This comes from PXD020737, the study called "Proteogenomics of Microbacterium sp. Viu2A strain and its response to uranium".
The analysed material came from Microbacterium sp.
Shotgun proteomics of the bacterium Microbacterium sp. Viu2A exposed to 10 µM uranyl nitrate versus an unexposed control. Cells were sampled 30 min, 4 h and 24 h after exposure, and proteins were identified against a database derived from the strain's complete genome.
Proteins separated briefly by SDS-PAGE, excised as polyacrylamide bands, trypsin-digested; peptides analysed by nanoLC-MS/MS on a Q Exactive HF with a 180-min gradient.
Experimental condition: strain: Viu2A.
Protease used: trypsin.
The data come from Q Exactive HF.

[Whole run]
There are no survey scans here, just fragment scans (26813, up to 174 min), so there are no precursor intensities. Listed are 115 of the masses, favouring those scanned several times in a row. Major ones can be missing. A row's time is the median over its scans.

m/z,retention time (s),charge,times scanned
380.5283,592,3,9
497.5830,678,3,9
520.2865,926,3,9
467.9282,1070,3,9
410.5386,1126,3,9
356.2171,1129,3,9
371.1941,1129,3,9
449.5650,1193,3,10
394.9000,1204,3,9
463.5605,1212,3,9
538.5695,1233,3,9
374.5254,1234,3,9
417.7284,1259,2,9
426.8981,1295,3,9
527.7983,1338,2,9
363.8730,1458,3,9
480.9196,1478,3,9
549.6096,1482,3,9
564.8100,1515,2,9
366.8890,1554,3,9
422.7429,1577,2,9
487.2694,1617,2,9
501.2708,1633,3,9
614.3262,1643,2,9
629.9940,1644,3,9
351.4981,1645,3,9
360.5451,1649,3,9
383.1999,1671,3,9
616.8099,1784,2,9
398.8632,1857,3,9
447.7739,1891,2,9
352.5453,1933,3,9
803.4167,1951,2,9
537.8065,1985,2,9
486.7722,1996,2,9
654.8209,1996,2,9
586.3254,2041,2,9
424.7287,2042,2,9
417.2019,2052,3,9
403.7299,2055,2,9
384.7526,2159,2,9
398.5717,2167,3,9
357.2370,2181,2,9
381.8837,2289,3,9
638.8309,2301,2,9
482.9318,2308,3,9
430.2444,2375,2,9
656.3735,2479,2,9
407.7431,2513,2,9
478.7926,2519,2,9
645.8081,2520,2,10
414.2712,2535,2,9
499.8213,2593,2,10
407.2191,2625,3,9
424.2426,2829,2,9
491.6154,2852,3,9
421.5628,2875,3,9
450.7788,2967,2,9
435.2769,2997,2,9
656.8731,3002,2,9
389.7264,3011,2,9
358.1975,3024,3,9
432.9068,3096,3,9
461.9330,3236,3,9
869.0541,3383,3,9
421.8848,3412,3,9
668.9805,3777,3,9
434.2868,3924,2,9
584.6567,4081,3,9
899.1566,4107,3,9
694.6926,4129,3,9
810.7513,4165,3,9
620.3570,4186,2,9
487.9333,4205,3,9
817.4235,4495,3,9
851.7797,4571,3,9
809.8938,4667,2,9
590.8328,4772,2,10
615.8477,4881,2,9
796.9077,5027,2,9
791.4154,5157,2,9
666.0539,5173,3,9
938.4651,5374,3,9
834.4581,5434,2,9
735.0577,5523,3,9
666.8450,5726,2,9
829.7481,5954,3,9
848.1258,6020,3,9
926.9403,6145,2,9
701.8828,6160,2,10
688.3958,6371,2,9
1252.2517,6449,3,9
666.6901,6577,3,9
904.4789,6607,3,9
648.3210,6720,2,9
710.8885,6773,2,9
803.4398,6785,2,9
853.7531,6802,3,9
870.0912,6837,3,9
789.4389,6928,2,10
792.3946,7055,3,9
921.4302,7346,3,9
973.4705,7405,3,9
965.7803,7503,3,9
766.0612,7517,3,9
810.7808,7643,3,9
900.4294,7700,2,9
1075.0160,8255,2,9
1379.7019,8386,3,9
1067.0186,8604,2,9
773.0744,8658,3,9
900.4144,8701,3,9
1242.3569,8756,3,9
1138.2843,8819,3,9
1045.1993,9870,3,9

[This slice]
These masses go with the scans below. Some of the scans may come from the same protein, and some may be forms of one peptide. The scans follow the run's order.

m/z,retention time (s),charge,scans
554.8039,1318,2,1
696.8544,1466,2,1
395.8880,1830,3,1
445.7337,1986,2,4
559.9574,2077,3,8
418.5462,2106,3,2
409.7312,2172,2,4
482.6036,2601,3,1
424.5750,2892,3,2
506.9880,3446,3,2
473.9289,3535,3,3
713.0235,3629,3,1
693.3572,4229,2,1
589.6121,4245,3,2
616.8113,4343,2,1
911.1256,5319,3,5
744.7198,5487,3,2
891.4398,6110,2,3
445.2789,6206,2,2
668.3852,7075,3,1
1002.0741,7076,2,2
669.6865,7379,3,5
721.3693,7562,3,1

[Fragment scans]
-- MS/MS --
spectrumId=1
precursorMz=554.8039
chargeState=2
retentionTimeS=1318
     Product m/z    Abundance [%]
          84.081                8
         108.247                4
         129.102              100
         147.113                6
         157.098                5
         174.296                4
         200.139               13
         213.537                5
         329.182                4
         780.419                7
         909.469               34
Annotation: 147.113: y1, 780.419: y7, 909.469: y8, 200.139: b2, 329.182: b3, 129.102: y1-18, 84.081: Imm-K-17
Assignment: AKESGLNYVK (probable, 90%)
Source protein: Succinate--CoA ligase [ADP-forming] subunit beta (sucC, A0AAD3X1V0, Microbacterium maritypicum)

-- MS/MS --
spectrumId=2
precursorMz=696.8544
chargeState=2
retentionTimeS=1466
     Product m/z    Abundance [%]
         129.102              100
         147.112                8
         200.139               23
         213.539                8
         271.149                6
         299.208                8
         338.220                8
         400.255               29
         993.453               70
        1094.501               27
Annotation: 147.112: y1, 993.453: y9, 1094.501: y10, 299.208: b3, 400.255: b4, 129.102: y1-18, 200.139: y2-18
Assignment: VAKTPDEAYEAAK (probable, 90%)
Source protein: Succinate--CoA ligase [ADP-forming] subunit beta (sucC, A0AAD3X1V0, Microbacterium maritypicum)

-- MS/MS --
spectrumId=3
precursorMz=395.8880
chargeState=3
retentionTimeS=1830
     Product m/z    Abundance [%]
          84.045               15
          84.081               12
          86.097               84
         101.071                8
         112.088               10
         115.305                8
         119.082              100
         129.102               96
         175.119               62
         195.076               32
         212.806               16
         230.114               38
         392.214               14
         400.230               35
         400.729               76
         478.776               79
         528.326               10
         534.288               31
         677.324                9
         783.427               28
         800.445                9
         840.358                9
Annotation: 175.119: y1, 400.230: y4, 800.445: y7, 400.729: y7(2+), 478.776: y9(2+), 230.114: b2, 783.427: y7-17, 392.214: y7-17(2+), 534.288: y10-17(2+), 84.045: Imm-Q-17, 101.071: Imm-Q, 112.088: Imm-R-17
Assignment: TQGVPFRPGAR (probable, 90%)
Source protein: HAD family phosphatase (PWF71_08460, A0AAJ5VEB1, Microbacterium maritypicum)

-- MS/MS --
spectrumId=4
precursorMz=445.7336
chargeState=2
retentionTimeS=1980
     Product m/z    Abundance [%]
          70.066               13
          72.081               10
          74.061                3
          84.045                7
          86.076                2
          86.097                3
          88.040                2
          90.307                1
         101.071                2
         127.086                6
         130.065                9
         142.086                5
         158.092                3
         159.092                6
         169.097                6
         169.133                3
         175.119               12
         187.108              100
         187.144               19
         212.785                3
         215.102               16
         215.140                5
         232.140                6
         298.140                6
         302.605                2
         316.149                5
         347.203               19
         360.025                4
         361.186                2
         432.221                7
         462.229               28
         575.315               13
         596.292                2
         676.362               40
Annotation: 175.119: y1, 347.203: y3, 462.229: y4, 575.315: y5, 676.362: y6, 215.102: b2, 316.149: b3, 158.092: y1-17, 298.140: b3-18, 88.040: a1, 187.108: a2, 187.144: int TL-28, 215.140: int TL, 72.081: Imm-V, 74.061: Imm-T, 86.097: Imm-L/I
Assignment: DVTLDTAR (confident, 99%)
Source protein: ATP synthase subunit delta (atpH, A0AAD3ZZS2, Microbacterium maritypicum)

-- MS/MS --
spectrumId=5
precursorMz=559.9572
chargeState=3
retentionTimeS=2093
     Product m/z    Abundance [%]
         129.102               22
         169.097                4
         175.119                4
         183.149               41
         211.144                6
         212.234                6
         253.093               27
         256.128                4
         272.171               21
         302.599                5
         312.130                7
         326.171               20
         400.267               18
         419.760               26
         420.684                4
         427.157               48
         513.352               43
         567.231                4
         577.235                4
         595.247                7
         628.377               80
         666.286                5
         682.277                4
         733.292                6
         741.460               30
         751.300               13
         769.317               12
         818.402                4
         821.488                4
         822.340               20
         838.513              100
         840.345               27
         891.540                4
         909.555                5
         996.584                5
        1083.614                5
Annotation: 175.119: y1, 272.171: y2, 400.267: y3, 513.352: y4, 628.377: y5, 741.460: y6, 838.513: y7, 419.760: y7(2+), 909.555: y8, 996.584: y9, 1083.614: y10, 312.130: b3, 427.157: b4, 595.247: b6, 682.277: b7, 769.317: b8, 840.345: b9, 821.488: y7-17, 891.540: y8-18, 577.235: b6-18, 751.300: b8-18, 822.340: b9-18, 169.097: int PA, 183.149: int PI-28, 211.144: int PI, 253.093: int HD, 256.128: int PAS, 326.171: int PID
Assignment: SSHDPASSAPIDIKPR (confident, 99%)
Source protein: Dihydroxy-acid dehydratase (ilvD, A0AAD3X7C0, Microbacterium maritypicum)

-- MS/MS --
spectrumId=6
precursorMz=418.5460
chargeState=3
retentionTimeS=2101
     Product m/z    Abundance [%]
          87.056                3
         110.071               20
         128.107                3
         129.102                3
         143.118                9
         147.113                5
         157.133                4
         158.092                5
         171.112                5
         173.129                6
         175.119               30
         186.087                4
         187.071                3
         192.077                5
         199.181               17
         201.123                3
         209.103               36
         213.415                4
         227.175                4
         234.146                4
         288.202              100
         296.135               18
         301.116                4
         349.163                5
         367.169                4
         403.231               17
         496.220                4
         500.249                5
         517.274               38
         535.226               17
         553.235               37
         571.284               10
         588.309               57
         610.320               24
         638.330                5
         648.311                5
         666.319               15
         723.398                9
Annotation: 175.119: y1, 588.309: y6, 187.071: b2, 666.319: b7, 158.092: y1-17, 571.284: y6-17, 648.311: b7-18, 296.135: a3, 110.071: Imm-H
Assignment: GEHTAVAEAVGGR (probable, 85%) / other (unlikely, 15%)
Source protein: ATP-binding protein (PWF71_16255, A0AAJ5VAT6, Microbacterium maritypicum)

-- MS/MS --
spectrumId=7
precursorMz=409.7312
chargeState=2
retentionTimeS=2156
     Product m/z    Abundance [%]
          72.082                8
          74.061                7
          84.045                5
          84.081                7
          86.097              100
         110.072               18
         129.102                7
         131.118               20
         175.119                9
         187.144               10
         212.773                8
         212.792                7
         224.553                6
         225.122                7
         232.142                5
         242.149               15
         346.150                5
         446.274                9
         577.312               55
Annotation: 175.119: y1, 446.274: y4, 577.312: y5, 242.149: b2, 225.122: b2-17, 84.045: Imm-Q-17, 86.097: Imm-L/I
Assignment: IQMLASR (likely, 65%) / other (unlikely, 35%)
Source protein: Ribosome hibernation promoting factor (raiA, A0AAD3X458, Microbacterium maritypicum), if the peptide is right

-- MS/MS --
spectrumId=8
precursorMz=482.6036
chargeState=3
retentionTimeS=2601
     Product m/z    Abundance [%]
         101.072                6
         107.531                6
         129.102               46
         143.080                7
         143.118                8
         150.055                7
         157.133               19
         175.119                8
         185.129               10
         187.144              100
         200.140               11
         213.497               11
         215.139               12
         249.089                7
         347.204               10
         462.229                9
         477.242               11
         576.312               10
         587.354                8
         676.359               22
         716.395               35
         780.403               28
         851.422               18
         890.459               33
Compared with scan 4, the neutral mass is about 555.34 Da heavier. Shared peaks include scan 4's y1, y3, y4 and y6.
Annotation: 175.119: y1, 347.204: y3, 462.229: y4, 676.359: y6, 890.459: y8, 215.139: b2, 187.144: a2, 143.080: int AA, 157.133: int LA-28, 185.129: int LA, 200.140: int AK
Assignment: TLAAAKDVTLDTAR (probable, 90%)
Source protein: ATP synthase subunit delta (atpH, A0AAD3ZZS2, Microbacterium maritypicum)

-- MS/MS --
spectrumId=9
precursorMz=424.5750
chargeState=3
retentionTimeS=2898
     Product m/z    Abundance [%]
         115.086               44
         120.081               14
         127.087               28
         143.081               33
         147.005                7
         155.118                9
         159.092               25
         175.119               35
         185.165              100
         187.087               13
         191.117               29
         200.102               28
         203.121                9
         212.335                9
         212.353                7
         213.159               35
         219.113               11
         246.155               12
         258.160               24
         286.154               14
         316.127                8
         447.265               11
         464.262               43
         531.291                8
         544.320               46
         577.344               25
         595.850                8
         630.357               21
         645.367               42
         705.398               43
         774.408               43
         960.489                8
Annotation: 175.119: y1, 447.265: y4, 544.320: y5, 645.367: y6, 774.408: y7, 960.489: y8, 213.159: b2, 185.165: a2, 258.160: int VW-28, 286.154: int VW, 316.127: int WE, 159.092: Imm-W
Assignment: LVVWETPSGKR (confident, 99%)
Source protein: Kojibiose phosphorylase (MLI01_04840, A0A4Y4B456, Microbacterium maritypicum)
Likely interfering peptide: AAGALAFAR (2+), giving 143.081: b2, 200.102: b3, 246.155: y2, 464.262: y4, 577.344: y5, 705.398: y7

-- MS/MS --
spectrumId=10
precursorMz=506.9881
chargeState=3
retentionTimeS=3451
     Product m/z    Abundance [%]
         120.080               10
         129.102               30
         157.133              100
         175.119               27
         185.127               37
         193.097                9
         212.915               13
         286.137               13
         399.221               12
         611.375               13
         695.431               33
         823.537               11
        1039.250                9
Annotation: 175.119: y1, 695.431: y6, 611.375: y11(2+), 185.127: b2, 157.133: a2, 286.137: int GLD, 399.221: int LGLD
Assignment: AILGLDIKGHVVKR (probable, 90%)
Source protein: Succinate--CoA ligase [ADP-forming] subunit beta (sucC, A0AAD3X1V0, Microbacterium maritypicum)

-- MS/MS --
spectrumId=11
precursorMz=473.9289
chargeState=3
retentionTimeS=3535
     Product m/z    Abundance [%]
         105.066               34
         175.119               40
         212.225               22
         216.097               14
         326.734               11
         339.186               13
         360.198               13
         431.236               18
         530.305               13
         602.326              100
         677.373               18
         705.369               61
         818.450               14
Annotation: 175.119: y1, 602.326: y5, 216.097: b2, 705.369: b6, 818.450: b7, 677.373: a6
Assignment: SQLRGYIEGQLR (probable, 90%)
Source protein: DivIVA domain-containing protein (NMQ05_07210, A0ACD4B9V8, Microbacterium maritypicum)

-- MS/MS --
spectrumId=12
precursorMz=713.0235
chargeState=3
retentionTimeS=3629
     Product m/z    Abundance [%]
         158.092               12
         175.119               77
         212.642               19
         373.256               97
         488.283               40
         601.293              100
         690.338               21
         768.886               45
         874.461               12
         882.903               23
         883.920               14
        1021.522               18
Annotation: 175.119: y1, 373.256: y3, 488.283: y4, 690.338: y6, 874.461: y8, 1021.522: y9, 768.886: y13(2+), 883.920: y15(2+), 601.293: b5, 882.903: b15(2+), 158.092: y1-17
Assignment: ITRDDERTEFALSDDVVR (probable, 90%)
Source protein: FHA domain-containing protein (PWF71_14210, A0AAJ5VA24, Microbacterium maritypicum)

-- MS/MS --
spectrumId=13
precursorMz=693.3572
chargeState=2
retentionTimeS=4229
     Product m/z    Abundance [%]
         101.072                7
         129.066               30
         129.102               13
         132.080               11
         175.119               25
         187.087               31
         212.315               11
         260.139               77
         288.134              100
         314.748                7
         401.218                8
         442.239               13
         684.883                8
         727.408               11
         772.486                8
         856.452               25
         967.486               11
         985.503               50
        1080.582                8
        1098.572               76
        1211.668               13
Annotation: 442.239: y4, 727.408: y7, 856.452: y8, 1098.572: y10, 288.134: b2, 401.218: b3, 129.102: y1-18, 967.486: y9-18, 260.139: a2, 101.072: int AG-28, 129.066: int AG
Assignment: TWLEETLAGHTK (probable, 90%)
Source protein: ATP-dependent Clp protease proteolytic subunit (NMQ05_07520, A0ACD4BAA0, Microbacterium maritypicum)

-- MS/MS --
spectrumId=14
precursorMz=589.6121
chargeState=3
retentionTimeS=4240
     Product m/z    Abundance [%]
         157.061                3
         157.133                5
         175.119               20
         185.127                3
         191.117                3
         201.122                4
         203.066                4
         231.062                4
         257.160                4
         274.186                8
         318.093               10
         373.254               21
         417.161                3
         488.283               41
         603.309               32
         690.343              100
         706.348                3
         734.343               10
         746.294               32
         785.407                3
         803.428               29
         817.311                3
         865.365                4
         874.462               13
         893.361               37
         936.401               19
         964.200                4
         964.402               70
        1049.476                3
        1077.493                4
Against scan 12, the neutral mass is about 370.23 Da lighter. The peaks in common include scan 12's y1, y3, y4, y6 and y8. Moved by the same mass: scan 12's b5 to 231.062 (b2 here).
Annotation: 175.119: y1, 274.186: y2, 373.254: y3, 488.283: y4, 603.309: y5, 690.343: y6, 803.428: y7, 874.462: y8, 231.062: b2, 746.294: b6, 893.361: b7, 964.402: b8, 1077.493: b9, 257.160: y2-17, 785.407: y7-18, 203.066: a2, 865.365: a7, 936.401: a8, 157.133: int AL-28, 185.127: int AL, 201.122: int LS, 318.093: int SDD, 417.161: int SDDV
Assignment: DDERTEFALSDDVVR (confident, 99%)
Source protein: FHA domain-containing protein (PWF71_14210, A0AAJ5VA24, Microbacterium maritypicum)

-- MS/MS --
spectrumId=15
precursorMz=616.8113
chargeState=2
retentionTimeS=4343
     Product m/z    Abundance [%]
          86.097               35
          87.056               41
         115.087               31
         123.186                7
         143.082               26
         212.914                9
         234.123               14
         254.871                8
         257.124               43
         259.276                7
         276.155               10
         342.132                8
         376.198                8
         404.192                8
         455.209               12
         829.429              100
Annotation: 276.155: y2, 829.429: y7, 143.082: b2, 257.124: b3, 404.192: b4, 115.087: a2, 376.198: a4, 342.132: int PED, 86.097: Imm-L/I, 87.056: Imm-N
Assignment: AANFPEDLVEK (probable, 90%)
Source protein: Succinate--CoA ligase [ADP-forming] subunit beta (sucC, A0AAD3X1V0, Microbacterium maritypicum)

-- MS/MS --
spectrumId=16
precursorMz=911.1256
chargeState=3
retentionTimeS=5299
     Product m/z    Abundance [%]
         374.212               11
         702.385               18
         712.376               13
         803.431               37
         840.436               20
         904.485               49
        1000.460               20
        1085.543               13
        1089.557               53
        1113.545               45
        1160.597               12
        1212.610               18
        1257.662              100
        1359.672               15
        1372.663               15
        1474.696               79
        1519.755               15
Annotation: 374.212: y4, 702.385: y8, 803.431: y9, 904.485: y10, 1089.557: y12, 1160.597: y13, 1257.662: y14, 1372.663: y15, 1519.755: y16, 712.376: b6, 840.436: b7, 1000.460: b8, 1113.545: b9, 1212.610: b10, 1359.672: b11, 1474.696: b12, 1085.543: a9
Assignment: NNDRVIQC[+57.0215]IVFDPAGQTTGSLAGAAR (confident, 99%)
Source protein: Septum formation-related domain-containing protein (F6W70_09430, A0AAD3X7P6, Microbacterium maritypicum)

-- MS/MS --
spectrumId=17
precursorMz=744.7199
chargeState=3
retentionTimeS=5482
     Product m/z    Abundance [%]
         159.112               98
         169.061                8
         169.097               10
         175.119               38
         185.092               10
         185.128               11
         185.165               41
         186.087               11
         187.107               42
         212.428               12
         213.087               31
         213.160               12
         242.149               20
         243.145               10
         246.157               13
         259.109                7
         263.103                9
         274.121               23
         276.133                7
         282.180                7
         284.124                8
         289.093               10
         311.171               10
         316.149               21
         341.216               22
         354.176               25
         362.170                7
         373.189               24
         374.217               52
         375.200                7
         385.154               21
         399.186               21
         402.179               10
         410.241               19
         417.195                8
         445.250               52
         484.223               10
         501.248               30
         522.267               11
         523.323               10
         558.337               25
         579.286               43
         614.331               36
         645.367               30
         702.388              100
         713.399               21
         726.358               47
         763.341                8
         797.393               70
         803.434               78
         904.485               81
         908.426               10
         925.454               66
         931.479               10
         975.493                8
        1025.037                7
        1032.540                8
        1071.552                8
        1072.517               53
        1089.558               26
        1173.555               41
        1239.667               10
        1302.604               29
Compared with scan 16, this peptide measures about 499.22 Da lighter. The peaks in common include that scan's y4, y8, y9, y10 and y12. Shifted by that mass: that scan's b6 to 213.160 (b2 here), b7 to 341.216 (b3 here), b8 to 501.248 (b4 here), b9 to 614.331 (b5 here), b10 to 713.399 (b6 here).
Annotation: 175.119: y1, 246.157: y2, 374.217: y4, 445.250: y5, 558.337: y6, 645.367: y7, 702.388: y8, 803.434: y9, 904.485: y10, 1032.540: y11, 1089.558: y12, 213.160: b2, 341.216: b3, 501.248: b4, 614.331: b5, 713.399: b6, 975.493: b8, 1071.552: y12-18, 484.223: b4-17, 185.165: a2, 169.097: int PA, 185.092: int DP-28, 185.128: int LA, 186.087: int GQ, 213.087: int DP, 242.149: int IQ, 263.103: int FD, 274.121: int C[+57.0215]I, 284.124: int DPA, 289.093: int QC[+57.0215], 354.176: int PAGQ, 362.170: int VFD, 373.189: int C[+57.0215]IV, 402.179: int IQC[+57.0215]
Assignment: VIQC[+57.0215]IVFDPAGQTTGSLAGAAR (confident, 99%)
Source protein: Septum formation-related domain-containing protein (F6W70_09430, A0AAD3X7P6, Microbacterium maritypicum)

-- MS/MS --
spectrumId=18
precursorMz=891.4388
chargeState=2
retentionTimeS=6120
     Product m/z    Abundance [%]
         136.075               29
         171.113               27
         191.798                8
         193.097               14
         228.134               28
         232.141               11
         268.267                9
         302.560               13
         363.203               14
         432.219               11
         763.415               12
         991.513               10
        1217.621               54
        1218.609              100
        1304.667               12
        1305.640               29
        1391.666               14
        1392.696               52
Annotation: 232.141: y2, 432.219: y4, 763.415: y7, 991.513: y9, 1217.621: y11, 1304.667: y12, 1391.666: y13, 171.113: b2, 228.134: b3, 136.075: Imm-Y
Assignment: VAGYSSPELDALFAEGR (confident, 99%)
Source protein: ABC transporter substrate-binding protein (NMQ05_16545, A0ACD4B5D9, Microbacterium maritypicum)

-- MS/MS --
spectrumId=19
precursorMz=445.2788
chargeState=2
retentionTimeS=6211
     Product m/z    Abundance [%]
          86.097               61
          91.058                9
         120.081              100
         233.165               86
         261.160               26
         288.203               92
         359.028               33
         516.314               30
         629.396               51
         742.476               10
Annotation: 288.203: y2, 516.314: y4, 629.396: y5, 742.476: y6, 261.160: b2, 233.165: a2, 86.097: Imm-L/I, 120.081: Imm-F
Assignment: FLLLDLR (confident, 99%)
Source protein: Acetolactate synthase I/II/III large subunit (ilvB, A0A4Y4B804, Microbacterium maritypicum)

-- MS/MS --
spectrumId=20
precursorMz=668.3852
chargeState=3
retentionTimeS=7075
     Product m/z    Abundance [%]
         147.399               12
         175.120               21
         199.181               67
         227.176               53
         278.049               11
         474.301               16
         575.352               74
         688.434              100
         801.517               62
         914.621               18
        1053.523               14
Annotation: 175.120: y1, 474.301: y4, 575.352: y5, 688.434: y6, 801.517: y7, 914.621: y8, 227.176: b2, 199.181: a2
Assignment: LLAEGSTGSATTLIITSLVR (probable, 90%)
Source protein: ATP synthase subunit delta (atpH, A0AAD3ZZS2, Microbacterium maritypicum)

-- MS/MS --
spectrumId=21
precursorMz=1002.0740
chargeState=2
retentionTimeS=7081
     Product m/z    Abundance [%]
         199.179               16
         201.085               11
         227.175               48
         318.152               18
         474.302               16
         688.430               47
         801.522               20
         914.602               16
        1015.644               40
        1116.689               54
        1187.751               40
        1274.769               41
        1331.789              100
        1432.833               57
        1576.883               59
Same neutral mass as scan 20, in a different charge state and at about the same time. The peaks in common include that scan's b2, y4, y6, y7 and y8.
Annotation: 474.302: y4, 688.430: y6, 801.522: y7, 914.602: y8, 1015.644: y9, 1116.689: y10, 1187.751: y11, 1274.769: y12, 1331.789: y13, 1432.833: y14, 1576.883: y16, 227.175: b2, 199.179: a2, 201.085: int AE
Assignment: LLAEGSTGSATTLIITSLVR (confident, 99%)
Source protein: ATP synthase subunit delta (atpH, A0AAD3ZZS2, Microbacterium maritypicum)

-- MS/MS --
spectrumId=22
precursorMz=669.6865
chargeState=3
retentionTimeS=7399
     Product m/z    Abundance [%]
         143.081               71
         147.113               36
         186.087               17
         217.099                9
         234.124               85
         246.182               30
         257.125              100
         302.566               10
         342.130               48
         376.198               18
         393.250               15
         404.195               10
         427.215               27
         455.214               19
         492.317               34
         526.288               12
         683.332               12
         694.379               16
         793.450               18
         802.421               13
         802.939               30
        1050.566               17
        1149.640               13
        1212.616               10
Compared with scan 15, the neutral mass is about 774.43 Da heavier. The peaks in common include scan 15's b2, b3 and b4. Shifted by that mass: scan 15's y2 to 1050.566 (y9 here).
Annotation: 147.113: y1, 246.182: y2, 393.250: y3, 492.317: y4, 694.379: y6, 793.450: y7, 1050.566: y9, 1149.640: y10, 802.421: y14(2+), 143.081: b2, 257.125: b3, 404.195: b4, 376.198: a4, 186.087: int AN, 342.130: int PED, 455.214: int PEDL
Assignment: AANFPEDLVEKVSDVFVK (confident, 99%)
Source protein: Succinate--CoA ligase [ADP-forming] subunit beta (sucC, A0AAD3X1V0, Microbacterium maritypicum)

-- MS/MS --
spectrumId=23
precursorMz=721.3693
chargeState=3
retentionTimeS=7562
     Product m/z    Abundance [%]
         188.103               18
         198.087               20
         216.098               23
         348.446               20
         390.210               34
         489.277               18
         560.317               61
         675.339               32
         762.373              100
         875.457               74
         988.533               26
Annotation: 390.210: y4, 489.277: y5, 560.317: y6, 675.339: y7, 762.373: y8, 875.457: y9, 988.533: y10, 216.098: b2, 198.087: b2-18, 188.103: a2
Assignment: NTVSDLLQSSEIISDAVSAGR (probable, 90%)
Source protein: Carbonic anhydrase (NMQ05_12100, A0ACD4B2T9, Microbacterium maritypicum)

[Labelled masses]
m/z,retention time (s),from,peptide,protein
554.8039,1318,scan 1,AKESGLNYVK,sucC
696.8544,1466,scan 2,VAKTPDEAYEAAK,sucC
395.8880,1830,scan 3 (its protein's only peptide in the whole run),TQGVPFRPGAR,HAD family phosphatase (A0AAJ5VEB1) (rests on one peptide)
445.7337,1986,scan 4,DVTLDTAR,atpH
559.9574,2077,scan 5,SSHDPASSAPIDIKPR,ilvD
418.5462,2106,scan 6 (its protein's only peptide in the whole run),GEHTAVAEAVGGR,ATP-binding protein (A0AAJ5VAT6) (rests on one peptide)
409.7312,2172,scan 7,IQMLASR (uncertain),"raiA, if the peptide is right"
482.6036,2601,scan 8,TLAAAKDVTLDTAR,atpH
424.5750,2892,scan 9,LVVWETPSGKR,Kojibiose phosphorylase (A0A4Y4B456)
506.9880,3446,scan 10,AILGLDIKGHVVKR,sucC
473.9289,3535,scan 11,SQLRGYIEGQLR,DivIVA domain-containing protein (A0ACD4B9V8)
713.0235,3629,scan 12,ITRDDERTEFALSDDVVR,FHA domain-containing protein (A0AAJ5VA24)
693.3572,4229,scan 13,TWLEETLAGHTK,ATP-dependent Clp protease proteolytic subunit (A0ACD4BAA0)
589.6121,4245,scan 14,DDERTEFALSDDVVR,FHA domain-containing protein (A0AAJ5VA24)
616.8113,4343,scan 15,AANFPEDLVEK,sucC
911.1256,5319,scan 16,NNDRVIQC[+57.0215]IVFDPAGQTTGSLAGAAR,Septum formation-related domain-containing protein (A0AAD3X7P6)
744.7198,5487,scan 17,VIQC[+57.0215]IVFDPAGQTTGSLAGAAR,Septum formation-related domain-containing protein (A0AAD3X7P6)
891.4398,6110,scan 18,VAGYSSPELDALFAEGR,ABC transporter substrate-binding protein (A0ACD4B5D9)
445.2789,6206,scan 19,FLLLDLR,ilvB
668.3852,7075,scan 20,LLAEGSTGSATTLIITSLVR,atpH
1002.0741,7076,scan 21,LLAEGSTGSATTLIITSLVR,atpH
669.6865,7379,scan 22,AANFPEDLVEKVSDVFVK,sucC
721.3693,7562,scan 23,NTVSDLLQSSEIISDAVSAGR,Carbonic anhydrase (A0ACD4B2T9)

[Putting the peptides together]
- Scans 1, 2, 10, 15 and 22: 5 peptides of Succinate--CoA ligase [ADP-forming] subunit beta (sucC, A0AAD3X1V0, Microbacterium maritypicum). These scans cover residues 61-87, 158-175 and 238-247 of its 388 residues.
- Scans 4, 8, 20 and 21: 3 peptides of ATP synthase subunit delta (atpH, A0AAD3ZZS2, Microbacterium maritypicum). These scans cover residues 15-28 and 149-168 of its 263 residues.
- Scans 12 and 14: 2 peptides of FHA domain-containing protein (PWF71_14210, A0AAJ5VA24, Microbacterium maritypicum). These scans cover residues 32-49 of its 159 residues.
- Scans 16 and 17: 2 peptides of Septum formation-related domain-containing protein (F6W70_09430, A0AAD3X7P6, Microbacterium maritypicum). These scans cover residues 146-171 of its 171 residues.